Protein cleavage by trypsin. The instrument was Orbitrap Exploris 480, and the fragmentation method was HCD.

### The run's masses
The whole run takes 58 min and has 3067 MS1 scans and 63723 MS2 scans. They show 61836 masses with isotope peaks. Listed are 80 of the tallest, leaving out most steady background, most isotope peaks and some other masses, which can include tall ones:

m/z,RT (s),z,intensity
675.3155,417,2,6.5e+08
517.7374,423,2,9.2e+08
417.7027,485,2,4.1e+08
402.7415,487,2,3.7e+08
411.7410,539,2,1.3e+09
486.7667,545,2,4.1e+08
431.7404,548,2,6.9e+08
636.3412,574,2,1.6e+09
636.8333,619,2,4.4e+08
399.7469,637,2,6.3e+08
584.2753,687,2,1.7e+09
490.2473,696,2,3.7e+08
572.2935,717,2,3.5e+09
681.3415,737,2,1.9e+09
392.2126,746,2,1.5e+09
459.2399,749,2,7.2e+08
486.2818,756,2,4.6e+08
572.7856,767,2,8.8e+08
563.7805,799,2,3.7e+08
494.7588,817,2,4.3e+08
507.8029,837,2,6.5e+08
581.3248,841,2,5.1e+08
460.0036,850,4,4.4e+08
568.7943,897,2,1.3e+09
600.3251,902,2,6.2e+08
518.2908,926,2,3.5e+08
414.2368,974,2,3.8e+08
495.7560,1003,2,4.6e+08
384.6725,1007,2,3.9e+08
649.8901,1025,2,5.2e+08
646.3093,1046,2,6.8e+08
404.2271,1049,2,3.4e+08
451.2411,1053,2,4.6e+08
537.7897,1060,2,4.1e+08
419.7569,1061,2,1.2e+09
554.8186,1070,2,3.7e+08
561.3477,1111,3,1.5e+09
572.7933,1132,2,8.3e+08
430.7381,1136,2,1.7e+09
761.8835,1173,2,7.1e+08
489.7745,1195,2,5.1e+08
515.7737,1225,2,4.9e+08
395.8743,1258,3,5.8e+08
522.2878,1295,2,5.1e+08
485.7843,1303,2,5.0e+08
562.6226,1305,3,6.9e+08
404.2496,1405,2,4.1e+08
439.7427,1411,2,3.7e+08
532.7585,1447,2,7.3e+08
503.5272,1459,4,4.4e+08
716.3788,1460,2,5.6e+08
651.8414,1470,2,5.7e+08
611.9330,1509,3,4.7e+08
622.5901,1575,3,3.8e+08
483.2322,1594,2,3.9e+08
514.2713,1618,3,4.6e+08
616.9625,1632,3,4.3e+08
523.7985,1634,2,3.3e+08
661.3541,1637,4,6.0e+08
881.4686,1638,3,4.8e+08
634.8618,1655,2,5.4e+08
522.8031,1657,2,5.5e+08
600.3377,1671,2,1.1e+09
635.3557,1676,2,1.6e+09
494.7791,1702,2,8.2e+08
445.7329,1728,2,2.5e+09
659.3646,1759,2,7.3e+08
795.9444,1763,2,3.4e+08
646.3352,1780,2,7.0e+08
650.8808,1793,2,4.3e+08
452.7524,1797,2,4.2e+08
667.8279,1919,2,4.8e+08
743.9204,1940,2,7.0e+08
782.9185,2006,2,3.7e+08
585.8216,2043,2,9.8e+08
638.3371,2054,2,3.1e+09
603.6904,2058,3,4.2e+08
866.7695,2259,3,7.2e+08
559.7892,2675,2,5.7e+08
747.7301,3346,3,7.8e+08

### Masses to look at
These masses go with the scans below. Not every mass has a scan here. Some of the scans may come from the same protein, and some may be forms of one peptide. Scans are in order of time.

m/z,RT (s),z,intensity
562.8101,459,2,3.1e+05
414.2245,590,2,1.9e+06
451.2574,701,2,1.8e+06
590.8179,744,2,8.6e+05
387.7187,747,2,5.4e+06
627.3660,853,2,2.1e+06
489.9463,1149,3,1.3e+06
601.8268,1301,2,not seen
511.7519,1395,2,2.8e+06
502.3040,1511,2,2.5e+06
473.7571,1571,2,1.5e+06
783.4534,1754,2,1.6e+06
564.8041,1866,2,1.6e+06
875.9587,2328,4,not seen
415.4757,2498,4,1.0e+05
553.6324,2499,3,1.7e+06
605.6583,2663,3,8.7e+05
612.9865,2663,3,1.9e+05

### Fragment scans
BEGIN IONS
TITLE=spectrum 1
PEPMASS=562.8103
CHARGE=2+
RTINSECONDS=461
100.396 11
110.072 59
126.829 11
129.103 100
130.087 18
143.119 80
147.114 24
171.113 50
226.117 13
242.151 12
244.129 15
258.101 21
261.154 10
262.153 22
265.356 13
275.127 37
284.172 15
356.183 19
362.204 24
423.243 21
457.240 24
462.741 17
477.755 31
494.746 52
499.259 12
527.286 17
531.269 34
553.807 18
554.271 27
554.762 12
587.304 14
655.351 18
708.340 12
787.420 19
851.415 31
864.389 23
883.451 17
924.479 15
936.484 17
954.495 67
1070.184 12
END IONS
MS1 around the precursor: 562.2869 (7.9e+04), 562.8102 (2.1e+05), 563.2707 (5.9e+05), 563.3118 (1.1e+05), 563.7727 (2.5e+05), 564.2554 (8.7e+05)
Proposed peptide: AVADIDKQHK [very strong]
From: Curli production assembly/transport component CsgG (C3Y92_04135, A0A4P6HH83, Solidesulfovibrio carbinolicus)
Assignments: imm(H) at 110.072 | y1-18 at 129.103 | y1-17 at 130.087 | a2 at 143.119 | y1 at 147.114 | b2 at 171.113 | b3 at 242.151 | internal-DK at 244.129 | y2 at 284.172 | y8(2+) at 477.755 | y9(2+) at 527.286 | p-18(2+) at 553.807 | y5 at 655.351 | y7 at 883.451 | y8-18 at 936.484 | y8 at 954.495

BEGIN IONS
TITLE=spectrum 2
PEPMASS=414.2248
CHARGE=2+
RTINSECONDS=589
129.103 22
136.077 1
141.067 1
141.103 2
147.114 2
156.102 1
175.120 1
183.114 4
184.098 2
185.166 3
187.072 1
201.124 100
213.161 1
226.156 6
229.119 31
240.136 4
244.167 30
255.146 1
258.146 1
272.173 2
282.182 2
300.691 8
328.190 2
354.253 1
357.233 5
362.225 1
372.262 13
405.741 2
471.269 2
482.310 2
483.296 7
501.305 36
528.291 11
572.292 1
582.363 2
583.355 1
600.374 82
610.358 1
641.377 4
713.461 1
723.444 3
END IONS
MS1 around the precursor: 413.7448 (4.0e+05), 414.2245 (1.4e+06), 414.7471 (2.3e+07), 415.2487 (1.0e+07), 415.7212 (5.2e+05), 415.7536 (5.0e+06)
Proposed peptide: ADLGAQPR [strong]
From: Tetraacyldisaccharide 4'-kinase (C3Y92_19295, A0A4P6HPN8, Solidesulfovibrio carbinolicus)
Assignments: y1 at 175.120 | b2 at 187.072 | y2-17 at 255.146 | y2 at 272.173 | y4 at 471.269 | y5 at 528.291 | y6 at 641.377
Further peaks fit a co-eluting peptide: DLVEKPK [z=2] - y1 at 147.114 | b2 at 229.119 | y2 at 244.167 | b3 at 328.190 | y3 at 372.262 | y4 at 501.305 | y5 at 600.374 | y6 at 713.461

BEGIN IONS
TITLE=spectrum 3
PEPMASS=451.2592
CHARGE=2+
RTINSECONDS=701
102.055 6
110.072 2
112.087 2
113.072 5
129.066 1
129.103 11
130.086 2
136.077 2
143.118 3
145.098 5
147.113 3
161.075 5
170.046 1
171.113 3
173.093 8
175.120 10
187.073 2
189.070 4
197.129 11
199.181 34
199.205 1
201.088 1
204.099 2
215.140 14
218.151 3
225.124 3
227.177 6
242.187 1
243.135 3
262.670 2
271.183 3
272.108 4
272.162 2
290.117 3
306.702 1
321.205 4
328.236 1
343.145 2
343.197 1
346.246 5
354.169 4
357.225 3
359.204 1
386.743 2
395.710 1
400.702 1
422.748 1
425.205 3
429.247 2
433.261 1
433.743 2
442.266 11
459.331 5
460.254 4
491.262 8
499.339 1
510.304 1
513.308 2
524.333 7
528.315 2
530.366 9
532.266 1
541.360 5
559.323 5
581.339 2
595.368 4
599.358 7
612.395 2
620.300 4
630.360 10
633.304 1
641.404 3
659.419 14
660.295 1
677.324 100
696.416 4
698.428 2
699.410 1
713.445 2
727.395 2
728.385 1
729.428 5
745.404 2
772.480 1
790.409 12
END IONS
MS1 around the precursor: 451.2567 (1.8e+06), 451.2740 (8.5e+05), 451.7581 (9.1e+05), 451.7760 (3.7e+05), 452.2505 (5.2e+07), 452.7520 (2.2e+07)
Proposed peptide: TAVAVTSPR [strong]
From: Tetraacyldisaccharide 4'-kinase (C3Y92_19295, A0A4P6HPN8, Solidesulfovibrio carbinolicus)
Assignments: imm(R-17) at 112.087 | a2 at 145.098 | b2 at 173.093 | y1 at 175.120 | b3 at 272.162 | b4 at 343.197 | y3 at 359.204 | b5 at 442.266 | y4 at 460.254 | y5 at 559.323 | y6 at 630.360 | a8 at 699.410 | b8 at 727.395 | y7 at 729.428
Further peaks fit a co-eluting peptide: LIGETNTR [z=2] - b2 at 227.177 | y4 at 491.262 | y5 at 620.300 | y6 at 677.324 | y7 at 790.409

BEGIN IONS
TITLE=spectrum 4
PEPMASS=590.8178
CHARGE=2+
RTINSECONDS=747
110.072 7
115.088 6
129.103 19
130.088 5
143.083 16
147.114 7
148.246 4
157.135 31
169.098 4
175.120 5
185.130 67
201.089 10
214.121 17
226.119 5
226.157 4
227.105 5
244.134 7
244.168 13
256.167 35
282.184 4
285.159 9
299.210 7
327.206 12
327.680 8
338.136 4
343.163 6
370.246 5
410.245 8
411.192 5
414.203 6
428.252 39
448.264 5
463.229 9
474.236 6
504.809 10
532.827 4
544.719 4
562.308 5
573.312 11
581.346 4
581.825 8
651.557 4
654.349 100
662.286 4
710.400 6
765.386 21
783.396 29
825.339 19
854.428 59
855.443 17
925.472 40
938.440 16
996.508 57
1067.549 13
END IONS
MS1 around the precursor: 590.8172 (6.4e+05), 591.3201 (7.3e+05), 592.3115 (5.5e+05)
Proposed peptide: LAAAAEPEPSPK [very strong]
From: Curli production assembly/transport component CsgG (C3Y92_04135, A0A4P6HH83, Solidesulfovibrio carbinolicus)
Assignments: internal-AA-28 at 115.088 | y1-18 at 129.103 | y1-17 at 130.088 | internal-AA at 143.083 | y1 at 147.114 | a2 at 157.135 | b2 at 185.130 | internal-AE at 201.089 | internal-AAA at 214.121 | y2-18 at 226.157 | internal-EP at 227.105 | y2 at 244.168 | b3 at 256.167 | internal-AAAA at 285.159 | a4 at 299.210 | b4 at 327.206 | y6(2+) at 327.680 | internal-AAAE at 343.163 | y4-18 at 410.245 | internal-PEPS at 411.192 | y4 at 428.252 | y6 at 654.349 | y7-18 at 765.386 | y7 at 783.396 | y8 at 854.428 | y9 at 925.472 | y10 at 996.508 | y11 at 1067.549

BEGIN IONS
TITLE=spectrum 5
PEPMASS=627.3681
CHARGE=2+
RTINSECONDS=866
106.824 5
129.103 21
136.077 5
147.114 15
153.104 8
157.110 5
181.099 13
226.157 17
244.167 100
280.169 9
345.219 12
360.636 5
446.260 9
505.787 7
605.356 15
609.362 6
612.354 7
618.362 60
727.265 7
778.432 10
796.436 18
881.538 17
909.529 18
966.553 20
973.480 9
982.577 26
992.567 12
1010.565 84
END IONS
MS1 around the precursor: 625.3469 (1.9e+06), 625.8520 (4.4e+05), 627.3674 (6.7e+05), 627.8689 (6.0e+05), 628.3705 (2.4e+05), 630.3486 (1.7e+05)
Proposed peptide: RPLASSPSLTPK [strong]
From: Tetraacyldisaccharide 4'-kinase (C3Y92_19295, A0A4P6HPN8, Solidesulfovibrio carbinolicus)
Assignments: y1-18 at 129.103 | y1 at 147.114 | y2-18 at 226.157 | y2 at 244.167 | y3 at 345.219 | b9-18(2+) at 446.260 | b10(2+) at 505.787 | b6 at 612.354 | p-18(2+) at 618.362 | b8-18 at 778.432 | b8 at 796.436 | b9 at 909.529 | y10-18 at 982.577 | b10-18 at 992.567 | b10 at 1010.565

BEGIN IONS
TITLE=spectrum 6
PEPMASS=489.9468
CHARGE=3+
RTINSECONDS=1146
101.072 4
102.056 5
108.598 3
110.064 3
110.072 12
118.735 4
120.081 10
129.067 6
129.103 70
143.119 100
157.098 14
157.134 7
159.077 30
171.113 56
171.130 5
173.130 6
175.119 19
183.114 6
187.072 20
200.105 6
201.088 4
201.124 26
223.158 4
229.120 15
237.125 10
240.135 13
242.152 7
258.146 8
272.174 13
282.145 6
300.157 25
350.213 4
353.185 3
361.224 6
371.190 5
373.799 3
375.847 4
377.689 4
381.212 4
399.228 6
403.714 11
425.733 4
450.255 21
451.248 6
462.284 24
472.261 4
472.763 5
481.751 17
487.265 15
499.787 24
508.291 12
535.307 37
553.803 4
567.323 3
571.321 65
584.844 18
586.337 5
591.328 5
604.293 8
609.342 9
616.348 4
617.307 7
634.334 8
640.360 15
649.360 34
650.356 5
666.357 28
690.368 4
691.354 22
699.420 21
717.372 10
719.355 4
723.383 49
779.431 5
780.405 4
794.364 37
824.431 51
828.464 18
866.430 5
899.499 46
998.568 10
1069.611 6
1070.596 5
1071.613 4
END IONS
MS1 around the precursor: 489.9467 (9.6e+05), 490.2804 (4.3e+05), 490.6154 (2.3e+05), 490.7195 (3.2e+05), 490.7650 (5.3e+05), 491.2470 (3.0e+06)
Proposed peptide: AVEVAVAEKPELGR [very strong]
From: Curli production assembly/transport component CsgG (C3Y92_04135, A0A4P6HH83, Solidesulfovibrio carbinolicus)
Assignments: imm(E) at 102.056 | a2 at 143.119 | b2 at 171.113 | y1 at 175.119 | internal-AE at 201.088 | internal-VE-28 at 201.124 | internal-VE at 229.120 | internal-AVA at 242.152 | b3-18 at 282.145 | b3 at 300.157 | y6(2+) at 350.213 | b4-18 at 381.212 | b4 at 399.228 | y8(2+) at 450.255 | y9(2+) at 499.787 | y10(2+) at 535.307 | y5 at 571.321 | y11(2+) at 584.844 | b7 at 640.360 | y12(2+) at 649.360 | y6 at 699.420 | y7 at 828.464 | y8 at 899.499 | y9 at 998.568 | y10 at 1069.611
Further peaks fit a co-eluting peptide: GVTGGTFSVR [z=2] - b2 at 157.098 | b3 at 258.146 | y3 at 361.224 | y4 at 508.291 | y5 at 609.342 | y6 at 666.357 | y7 at 723.383 | y8 at 824.431

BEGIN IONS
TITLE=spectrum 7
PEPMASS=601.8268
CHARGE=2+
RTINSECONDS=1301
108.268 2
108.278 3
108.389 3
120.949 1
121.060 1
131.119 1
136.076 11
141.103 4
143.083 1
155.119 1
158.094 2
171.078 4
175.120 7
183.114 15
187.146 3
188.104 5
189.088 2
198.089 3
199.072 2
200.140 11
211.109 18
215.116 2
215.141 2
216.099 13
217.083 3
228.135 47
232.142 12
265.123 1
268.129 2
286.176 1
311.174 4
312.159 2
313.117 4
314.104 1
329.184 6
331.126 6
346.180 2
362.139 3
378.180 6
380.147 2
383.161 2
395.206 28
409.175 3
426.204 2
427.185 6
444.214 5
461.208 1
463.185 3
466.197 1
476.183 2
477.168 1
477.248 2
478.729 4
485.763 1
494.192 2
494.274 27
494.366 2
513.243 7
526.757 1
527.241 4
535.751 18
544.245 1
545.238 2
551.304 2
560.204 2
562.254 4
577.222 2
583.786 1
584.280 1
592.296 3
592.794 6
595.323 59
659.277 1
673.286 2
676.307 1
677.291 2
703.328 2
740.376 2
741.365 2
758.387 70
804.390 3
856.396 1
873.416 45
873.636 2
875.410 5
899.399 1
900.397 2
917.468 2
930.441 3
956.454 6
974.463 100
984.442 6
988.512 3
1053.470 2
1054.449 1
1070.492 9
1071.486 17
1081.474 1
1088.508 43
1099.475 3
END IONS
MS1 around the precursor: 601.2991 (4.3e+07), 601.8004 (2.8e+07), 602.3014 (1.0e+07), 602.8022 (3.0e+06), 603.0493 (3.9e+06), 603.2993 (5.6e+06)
Proposed peptide: TLALTGEGVEGR [strong]
From: Curli production assembly/transport component CsgG (C3Y92_04135, A0A4P6HH83, Solidesulfovibrio carbinolicus)
Assignments: y1-17 at 158.094 | y1 at 175.120 | a2 at 187.146 | y2-17 at 215.116 | b2 at 215.141 | y2 at 232.142 | b3 at 286.176 | y11(2+) at 551.304 | y7 at 703.328 | y8 at 804.390 | y9 at 917.468 | y10 at 988.512
Further peaks fit a co-eluting peptide: INTDYTVYGR [z=2] - b2 at 228.135 | b3 at 329.184 | y3 at 395.206 | b4 at 444.214 | y4 at 494.274 | y5 at 595.323 | y6 at 758.387 | y7 at 873.416 | y8 at 974.463 | y9 at 1088.508

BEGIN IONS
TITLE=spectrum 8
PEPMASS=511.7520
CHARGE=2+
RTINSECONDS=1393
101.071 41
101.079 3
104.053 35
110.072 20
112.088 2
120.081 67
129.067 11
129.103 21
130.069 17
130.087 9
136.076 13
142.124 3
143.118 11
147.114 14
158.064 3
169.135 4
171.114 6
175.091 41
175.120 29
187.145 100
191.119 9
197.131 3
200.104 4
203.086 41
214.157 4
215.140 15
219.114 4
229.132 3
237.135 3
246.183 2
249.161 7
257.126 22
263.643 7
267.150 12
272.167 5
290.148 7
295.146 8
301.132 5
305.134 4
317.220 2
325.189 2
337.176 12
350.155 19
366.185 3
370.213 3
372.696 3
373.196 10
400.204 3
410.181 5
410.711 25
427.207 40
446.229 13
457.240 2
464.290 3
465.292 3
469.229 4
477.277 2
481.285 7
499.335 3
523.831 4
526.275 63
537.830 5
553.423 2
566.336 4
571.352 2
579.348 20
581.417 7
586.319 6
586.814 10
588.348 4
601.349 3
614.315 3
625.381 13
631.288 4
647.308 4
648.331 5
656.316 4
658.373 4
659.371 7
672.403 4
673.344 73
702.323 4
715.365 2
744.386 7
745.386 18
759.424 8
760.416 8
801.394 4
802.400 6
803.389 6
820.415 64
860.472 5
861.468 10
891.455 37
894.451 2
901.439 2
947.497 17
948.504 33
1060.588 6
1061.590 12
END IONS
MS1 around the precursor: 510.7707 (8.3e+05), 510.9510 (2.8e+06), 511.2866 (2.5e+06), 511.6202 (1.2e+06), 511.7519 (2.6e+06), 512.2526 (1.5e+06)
Proposed peptide: MAFFVHDR [very strong]
From: Tetraacyldisaccharide 4'-kinase (C3Y92_19295, A0A4P6HPN8, Solidesulfovibrio carbinolicus)
Assignments: imm(M) at 104.053 | imm(H) at 110.072 | imm(R-17) at 112.088 | imm(F) at 120.081 | a2 at 175.091 | y1 at 175.120 | internal-AF-28 at 191.119 | b2 at 203.086 | internal-AF at 219.114 | internal-VH at 237.135 | y4(2+) at 263.643 | internal-FF-28 at 267.150 | y2 at 290.148 | internal-FF at 295.146 | y5(2+) at 337.176 | b3 at 350.155 | internal-AFF at 366.185 | y3-17 at 410.181 | y6(2+) at 410.711 | y3 at 427.207 | y7(2+) at 446.229 | y4 at 526.275 | y5-17 at 656.316 | y5 at 673.344 | y6-18 at 802.400 | y6-17 at 803.389 | y6 at 820.415 | y7 at 891.455
Further peaks fit a co-eluting peptide: TLGAQISTTGHFAVK [z=3] - y1 at 147.114 | b2 at 215.140 | y2 at 246.183 | y3 at 317.220 | y4 at 464.290 | y5 at 601.349 | y6 at 658.373 | y7 at 759.424 | y8 at 860.472 | y9 at 947.497 | y10 at 1060.588

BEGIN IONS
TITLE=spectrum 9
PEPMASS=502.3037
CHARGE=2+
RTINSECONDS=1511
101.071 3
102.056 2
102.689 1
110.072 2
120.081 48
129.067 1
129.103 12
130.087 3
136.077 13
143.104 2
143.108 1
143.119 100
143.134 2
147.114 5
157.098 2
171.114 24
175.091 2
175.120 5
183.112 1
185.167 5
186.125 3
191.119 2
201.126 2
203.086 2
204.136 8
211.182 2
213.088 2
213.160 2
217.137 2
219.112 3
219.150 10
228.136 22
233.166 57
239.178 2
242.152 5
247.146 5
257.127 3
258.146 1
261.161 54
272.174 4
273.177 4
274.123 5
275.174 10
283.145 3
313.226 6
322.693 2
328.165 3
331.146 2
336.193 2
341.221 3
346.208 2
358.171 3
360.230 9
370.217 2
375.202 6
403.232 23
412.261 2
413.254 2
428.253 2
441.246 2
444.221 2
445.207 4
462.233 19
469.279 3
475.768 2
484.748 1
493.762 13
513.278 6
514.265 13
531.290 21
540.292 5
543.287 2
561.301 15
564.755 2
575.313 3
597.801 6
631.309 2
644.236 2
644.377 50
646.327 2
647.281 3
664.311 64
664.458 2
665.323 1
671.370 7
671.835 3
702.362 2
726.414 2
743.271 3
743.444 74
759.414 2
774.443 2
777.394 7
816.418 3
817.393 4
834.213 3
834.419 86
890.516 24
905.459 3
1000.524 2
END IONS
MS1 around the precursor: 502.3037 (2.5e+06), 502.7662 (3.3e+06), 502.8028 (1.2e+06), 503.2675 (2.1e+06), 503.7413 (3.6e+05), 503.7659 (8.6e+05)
Proposed peptide: IFVLQGAAGK [very strong]
From: Curli production assembly/transport component CsgG (C3Y92_04135, A0A4P6HH83, Solidesulfovibrio carbinolicus)
Assignments: imm(Q) at 101.071 | imm(F) at 120.081 | internal-GA at 129.067 | y1-18 at 129.103 | y1-17 at 130.087 | y1 at 147.114 | internal-VL-28 at 185.167 | y2-18 at 186.125 | y2 at 204.136 | internal-VL at 213.160 | internal-FV-28 at 219.150 | a2 at 233.166 | internal-LQ at 242.152 | internal-FV at 247.146 | internal-QGA at 257.127 | y3-17 at 258.146 | b2 at 261.161 | y3 at 275.174 | y7(2+) at 322.693 | internal-QGAA at 328.165 | internal-VLQ at 341.221 | y4 at 346.208 | b3 at 360.230 | y5 at 403.232 | y6-17 at 514.265 | y6 at 531.290 | y7 at 644.377 | y8-17 at 726.414 | y8 at 743.444 | y9 at 890.516

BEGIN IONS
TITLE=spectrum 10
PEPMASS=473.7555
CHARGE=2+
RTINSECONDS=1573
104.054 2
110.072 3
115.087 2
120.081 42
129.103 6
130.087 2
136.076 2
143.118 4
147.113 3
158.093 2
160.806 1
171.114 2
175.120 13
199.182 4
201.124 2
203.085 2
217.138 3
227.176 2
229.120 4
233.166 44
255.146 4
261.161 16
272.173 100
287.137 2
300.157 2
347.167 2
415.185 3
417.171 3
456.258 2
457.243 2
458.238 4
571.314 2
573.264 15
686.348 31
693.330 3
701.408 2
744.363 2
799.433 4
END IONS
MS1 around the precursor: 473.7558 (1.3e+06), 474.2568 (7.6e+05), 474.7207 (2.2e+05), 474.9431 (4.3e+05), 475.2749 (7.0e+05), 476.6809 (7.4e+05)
Proposed peptide: FLIDADPR [very strong]
From: Tetraacyldisaccharide 4'-kinase (C3Y92_19295, A0A4P6HPN8, Solidesulfovibrio carbinolicus)
Assignments: imm(F) at 120.081 | y1-17 at 158.093 | y1 at 175.120 | internal-LI-28 at 199.182 | internal-ID-28 at 201.124 | internal-LI at 227.176 | internal-ID at 229.120 | a2 at 233.166 | y2-17 at 255.146 | b2 at 261.161 | y2 at 272.173 | y5(2+) at 287.137 | internal-IDA at 300.157 | internal-IDAD at 415.185 | y4 at 458.238 | y5 at 573.264 | y6 at 686.348 | y7 at 799.433

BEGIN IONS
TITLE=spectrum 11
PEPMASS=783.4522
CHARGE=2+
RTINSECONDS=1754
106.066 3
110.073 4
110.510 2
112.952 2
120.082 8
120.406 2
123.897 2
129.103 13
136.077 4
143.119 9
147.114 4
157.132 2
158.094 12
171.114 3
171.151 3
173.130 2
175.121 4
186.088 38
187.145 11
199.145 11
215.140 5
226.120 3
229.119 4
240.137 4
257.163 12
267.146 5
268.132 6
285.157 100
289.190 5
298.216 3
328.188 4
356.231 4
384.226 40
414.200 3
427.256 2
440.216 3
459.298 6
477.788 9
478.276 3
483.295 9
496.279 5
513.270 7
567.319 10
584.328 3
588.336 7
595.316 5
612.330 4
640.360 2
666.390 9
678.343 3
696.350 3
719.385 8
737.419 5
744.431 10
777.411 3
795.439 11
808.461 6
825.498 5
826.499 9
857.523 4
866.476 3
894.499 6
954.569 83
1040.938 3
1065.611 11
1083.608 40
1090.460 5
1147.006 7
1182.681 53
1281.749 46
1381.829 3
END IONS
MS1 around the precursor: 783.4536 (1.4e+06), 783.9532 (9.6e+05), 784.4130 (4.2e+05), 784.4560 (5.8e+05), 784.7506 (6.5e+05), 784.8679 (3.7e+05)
Proposed peptide: NAVVVEPLGVEAVAAK [very strong]
From: Curli production assembly/transport component CsgG (C3Y92_04135, A0A4P6HH83, Solidesulfovibrio carbinolicus)
Assignments: y1-18 at 129.103 | internal-AV-28 at 143.119 | y1 at 147.114 | a2 at 158.094 | internal-AV at 171.114 | internal-VV-28 at 171.151 | b2 at 186.088 | internal-VV at 199.145 | internal-VE at 229.119 | a3 at 257.163 | b3-18 at 267.146 | b3-17 at 268.132 | b3 at 285.157 | y3 at 289.190 | internal-VVV at 298.216 | internal-VVE at 328.188 | a4 at 356.231 | b4 at 384.226 | internal-VVVE at 427.256 | y5 at 459.298 | y10(2+) at 477.788 | b5 at 483.295 | internal-PLGVE at 496.279 | internal-PLGVEA at 567.319 | y6 at 588.336 | b6-17 at 595.316 | y8 at 744.431 | y10 at 954.569 | y11 at 1083.608 | y12 at 1182.681 | y13 at 1281.749

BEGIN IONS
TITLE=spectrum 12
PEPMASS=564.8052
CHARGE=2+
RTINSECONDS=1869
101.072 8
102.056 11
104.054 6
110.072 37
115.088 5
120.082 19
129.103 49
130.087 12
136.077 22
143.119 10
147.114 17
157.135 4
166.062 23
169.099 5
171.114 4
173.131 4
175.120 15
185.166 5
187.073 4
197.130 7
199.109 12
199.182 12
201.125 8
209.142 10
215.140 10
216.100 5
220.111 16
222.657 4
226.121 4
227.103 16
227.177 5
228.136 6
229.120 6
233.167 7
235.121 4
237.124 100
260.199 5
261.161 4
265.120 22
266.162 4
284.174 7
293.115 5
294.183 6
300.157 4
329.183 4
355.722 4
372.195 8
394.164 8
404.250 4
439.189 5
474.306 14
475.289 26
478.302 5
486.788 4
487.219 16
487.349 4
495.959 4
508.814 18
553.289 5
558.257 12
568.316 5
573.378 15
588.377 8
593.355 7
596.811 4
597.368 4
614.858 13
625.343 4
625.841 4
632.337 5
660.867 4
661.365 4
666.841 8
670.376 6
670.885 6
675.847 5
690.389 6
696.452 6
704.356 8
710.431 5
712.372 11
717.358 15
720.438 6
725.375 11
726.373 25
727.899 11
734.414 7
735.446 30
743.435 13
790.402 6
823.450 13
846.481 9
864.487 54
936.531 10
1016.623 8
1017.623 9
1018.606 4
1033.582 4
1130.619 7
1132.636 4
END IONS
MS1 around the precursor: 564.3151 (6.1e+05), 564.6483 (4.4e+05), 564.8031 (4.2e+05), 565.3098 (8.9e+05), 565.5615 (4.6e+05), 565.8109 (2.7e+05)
Proposed peptide: TYEFLSQIK [very strong]
From: Curli production assembly/transport component CsgG (C3Y92_04135, A0A4P6HH83, Solidesulfovibrio carbinolicus)
Assignments: imm(Q) at 101.072 | imm(E) at 102.056 | imm(F) at 120.082 | y1-18 at 129.103 | y1-17 at 130.087 | imm(Y) at 136.077 | y1 at 147.114 | a2 at 237.124 | y2 at 260.199 | b2 at 265.120 | internal-LSQ at 329.183 | b3 at 394.164 | y4 at 475.289 | y5 at 588.377 | y6 at 735.446 | y7-18 at 846.481 | y7 at 864.487

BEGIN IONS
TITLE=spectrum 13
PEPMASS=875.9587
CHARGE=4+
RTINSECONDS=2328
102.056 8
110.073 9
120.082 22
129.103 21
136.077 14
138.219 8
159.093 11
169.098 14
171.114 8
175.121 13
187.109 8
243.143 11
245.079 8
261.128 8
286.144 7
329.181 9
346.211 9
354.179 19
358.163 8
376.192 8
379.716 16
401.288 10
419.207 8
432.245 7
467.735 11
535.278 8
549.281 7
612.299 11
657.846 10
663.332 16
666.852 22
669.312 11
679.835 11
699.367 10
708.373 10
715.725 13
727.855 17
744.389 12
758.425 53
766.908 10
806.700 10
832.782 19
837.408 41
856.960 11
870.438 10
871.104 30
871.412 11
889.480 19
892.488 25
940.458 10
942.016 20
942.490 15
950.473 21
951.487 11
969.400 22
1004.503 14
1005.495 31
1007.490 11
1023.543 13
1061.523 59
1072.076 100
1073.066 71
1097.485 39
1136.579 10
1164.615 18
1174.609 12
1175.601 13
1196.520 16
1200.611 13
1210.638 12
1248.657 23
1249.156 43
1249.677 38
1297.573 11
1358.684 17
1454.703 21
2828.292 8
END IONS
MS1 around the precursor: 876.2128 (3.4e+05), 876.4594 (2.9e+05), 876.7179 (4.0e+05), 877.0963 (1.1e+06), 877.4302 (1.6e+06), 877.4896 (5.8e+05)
Proposed peptide: WRGPDGPAPAPAGQPYVAILGETDRDSLPDLIR [strong]
From: Tetraacyldisaccharide 4'-kinase (C3Y92_19295, A0A4P6HPN8, Solidesulfovibrio carbinolicus)
Assignments: imm(E) at 102.056 | imm(Y) at 136.077 | imm(W) at 159.093 | y1 at 175.121 | internal-PAGQ at 354.179 | y3 at 401.288 | b8(2+) at 419.207 | b9(2+) at 467.735 | b5 at 612.299 | b6 at 669.312 | b14(2+) at 679.835 | y23(3+) at 832.782 | b8 at 837.408 | y15(2+) at 856.960 | y16(2+) at 892.488 | y17(2+) at 942.016 | b19-18(2+) at 942.490 | b19(2+) at 951.487 | b10 at 1005.495 | y18(2+) at 1023.543 | y19(2+) at 1072.076 | y21(2+) at 1164.615 | y23(2+) at 1248.657 | y23(2+)+i at 1249.156 | b14 at 1358.684

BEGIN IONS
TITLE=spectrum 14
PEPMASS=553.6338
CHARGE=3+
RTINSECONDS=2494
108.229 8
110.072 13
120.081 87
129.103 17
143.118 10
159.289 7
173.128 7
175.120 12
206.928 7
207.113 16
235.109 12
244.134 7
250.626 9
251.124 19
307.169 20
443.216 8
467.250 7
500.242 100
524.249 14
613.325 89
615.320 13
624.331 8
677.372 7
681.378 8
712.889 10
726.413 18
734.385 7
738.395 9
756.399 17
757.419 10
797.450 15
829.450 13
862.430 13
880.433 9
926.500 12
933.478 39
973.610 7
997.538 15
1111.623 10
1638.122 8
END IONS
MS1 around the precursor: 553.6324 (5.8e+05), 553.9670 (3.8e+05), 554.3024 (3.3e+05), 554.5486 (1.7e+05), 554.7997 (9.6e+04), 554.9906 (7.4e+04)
Proposed peptide: FSADKLAEAILGHMR [very strong]
From: Curli production assembly/transport component CsgG (C3Y92_04135, A0A4P6HH83, Solidesulfovibrio carbinolicus)
Assignments: imm(H) at 110.072 | imm(F) at 120.081 | y1 at 175.120 | a2 at 207.113 | b2 at 235.109 | y4(2+) at 250.626 | y5(2+) at 307.169 | y3 at 443.216 | y4 at 500.242 | y5 at 613.325 | b13(2+) at 677.372 | y13(2+) at 712.889 | y6 at 726.413 | b14-17(2+) at 734.385 | y14(2+) at 756.399 | y7 at 797.450 | b8 at 862.430 | y8 at 926.500 | b9 at 933.478 | y9 at 997.538

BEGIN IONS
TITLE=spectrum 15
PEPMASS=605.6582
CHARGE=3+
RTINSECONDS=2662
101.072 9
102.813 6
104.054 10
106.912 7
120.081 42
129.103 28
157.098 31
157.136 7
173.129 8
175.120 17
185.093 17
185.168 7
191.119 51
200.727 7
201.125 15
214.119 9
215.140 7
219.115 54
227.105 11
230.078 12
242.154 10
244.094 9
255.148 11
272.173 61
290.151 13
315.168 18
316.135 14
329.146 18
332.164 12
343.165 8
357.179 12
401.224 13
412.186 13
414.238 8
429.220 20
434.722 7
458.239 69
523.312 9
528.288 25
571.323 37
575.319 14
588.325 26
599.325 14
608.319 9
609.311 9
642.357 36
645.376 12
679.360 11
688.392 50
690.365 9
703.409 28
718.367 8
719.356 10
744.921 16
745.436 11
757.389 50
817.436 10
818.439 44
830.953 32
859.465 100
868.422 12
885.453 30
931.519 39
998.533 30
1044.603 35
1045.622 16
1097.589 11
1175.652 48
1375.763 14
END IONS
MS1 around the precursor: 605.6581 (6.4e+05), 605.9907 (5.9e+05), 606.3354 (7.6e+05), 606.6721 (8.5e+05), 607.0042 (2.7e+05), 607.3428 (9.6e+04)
Proposed peptide: AFAPSMLVLQDALGEPR [very strong]
From: Tetraacyldisaccharide 4'-kinase (C3Y92_19295, A0A4P6HPN8, Solidesulfovibrio carbinolicus)
Assignments: imm(Q) at 101.072 | imm(M) at 104.054 | imm(F) at 120.081 | y1 at 175.120 | a2 at 191.119 | b2 at 219.115 | y2-17 at 255.148 | y2 at 272.173 | b3 at 290.151 | internal-PSM at 316.135 | internal-SML at 332.164 | internal-LQD at 357.179 | internal-PSML at 429.220 | y4 at 458.239 | internal-PSMLV at 528.288 | y5 at 571.323 | y6 at 642.357 | a7 at 690.365 | b7 at 718.367 | y7 at 757.389 | b8 at 817.436 | y8-17 at 868.422 | y8 at 885.453 | y9 at 998.533 | y10 at 1097.589
Further peaks fit a co-eluting peptide: VGGDISIMLLDKASLER [z=3] - b2 at 157.098 | b3 at 214.119 | b4 at 329.146 | y5 at 575.319 | y6 at 703.409 | y7 at 818.439 | y10 at 1175.652 | y12 at 1375.763

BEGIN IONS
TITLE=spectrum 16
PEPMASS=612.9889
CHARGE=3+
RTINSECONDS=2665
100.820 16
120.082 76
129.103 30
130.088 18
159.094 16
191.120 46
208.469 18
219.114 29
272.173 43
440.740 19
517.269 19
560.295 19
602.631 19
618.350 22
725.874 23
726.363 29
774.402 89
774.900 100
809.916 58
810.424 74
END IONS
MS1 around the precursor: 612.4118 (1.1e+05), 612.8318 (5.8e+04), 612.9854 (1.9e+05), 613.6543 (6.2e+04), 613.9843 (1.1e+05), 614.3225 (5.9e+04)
Proposed peptide: AFAPSMLVLQDALGEPR, carrying a sodium ion in place of a proton (+21.982 Da) at an undetermined site [very weak]; else KTAAEYLESMRGLNPR with an M+1 precursor [very weak]
From: Tetraacyldisaccharide 4'-kinase (C3Y92_19295, A0A4P6HPN8, Solidesulfovibrio carbinolicus), if the peptide is right
Assignments, assuming the first: imm(F) at 120.082 | a2 at 191.120 | b2 at 219.114 | y2 at 272.173 | y10(2+) at 560.295 | y13(2+) at 725.874 | y14(2+) at 774.402 | y14(2+)+i at 774.900 | y15(2+) at 809.916 | y15(2+)+i at 810.424

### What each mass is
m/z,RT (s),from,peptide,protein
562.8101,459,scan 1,AVADIDKQHK,Curli production assembly/transport component CsgG (A0A4P6HH83)
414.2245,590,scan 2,ADLGAQPR,Tetraacyldisaccharide 4'-kinase (A0A4P6HPN8)
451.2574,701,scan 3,TAVAVTSPR,Tetraacyldisaccharide 4'-kinase (A0A4P6HPN8)
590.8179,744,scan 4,LAAAAEPEPSPK,Curli production assembly/transport component CsgG (A0A4P6HH83)
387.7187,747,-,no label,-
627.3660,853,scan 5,RPLASSPSLTPK,Tetraacyldisaccharide 4'-kinase (A0A4P6HPN8)
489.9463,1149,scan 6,AVEVAVAEKPELGR,Curli production assembly/transport component CsgG (A0A4P6HH83)
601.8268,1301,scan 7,TLALTGEGVEGR,Curli production assembly/transport component CsgG (A0A4P6HH83)
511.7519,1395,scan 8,MAFFVHDR,Tetraacyldisaccharide 4'-kinase (A0A4P6HPN8)
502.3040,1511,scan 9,IFVLQGAAGK,Curli production assembly/transport component CsgG (A0A4P6HH83)
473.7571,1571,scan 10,FLIDADPR,Tetraacyldisaccharide 4'-kinase (A0A4P6HPN8)
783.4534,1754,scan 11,NAVVVEPLGVEAVAAK,Curli production assembly/transport component CsgG (A0A4P6HH83)
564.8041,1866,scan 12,TYEFLSQIK,Curli production assembly/transport component CsgG (A0A4P6HH83)
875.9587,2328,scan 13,WRGPDGPAPAPAGQPYVAILGETDRDSLPDLIR,Tetraacyldisaccharide 4'-kinase (A0A4P6HPN8)
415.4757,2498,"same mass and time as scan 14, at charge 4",FSADKLAEAILGHMR,Curli production assembly/transport component CsgG (A0A4P6HH83)
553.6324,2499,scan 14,FSADKLAEAILGHMR,Curli production assembly/transport component CsgG (A0A4P6HH83)
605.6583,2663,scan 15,AFAPSMLVLQDALGEPR,Tetraacyldisaccharide 4'-kinase (A0A4P6HPN8)
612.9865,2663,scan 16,"AFAPSMLVLQDALGEPR plus a sodium ion in place of a proton (+21.982 Da), site not determined (only a guess)","Tetraacyldisaccharide 4'-kinase (A0A4P6HPN8), if the peptide is right"

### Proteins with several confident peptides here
- Scans 1, 4, 6, 7, 9, 11, 12 and 14: 8 peptides of Curli production assembly/transport component CsgG (C3Y92_04135, A0A4P6HH83, Solidesulfovibrio carbinolicus). These scans cover residues 61-69, 242-263, 318-331 and 377-429 of its 512 residues.
- Scans 2, 3, 5, 8, 10, 13 and 15: 7 peptides of Tetraacyldisaccharide 4'-kinase (C3Y92_19295, A0A4P6HPN8, Solidesulfovibrio carbinolicus). These scans cover residues 17-28, 145-152, 161-177, 255-303 and 323-331 of its 385 residues. Scan 16 may belong here too.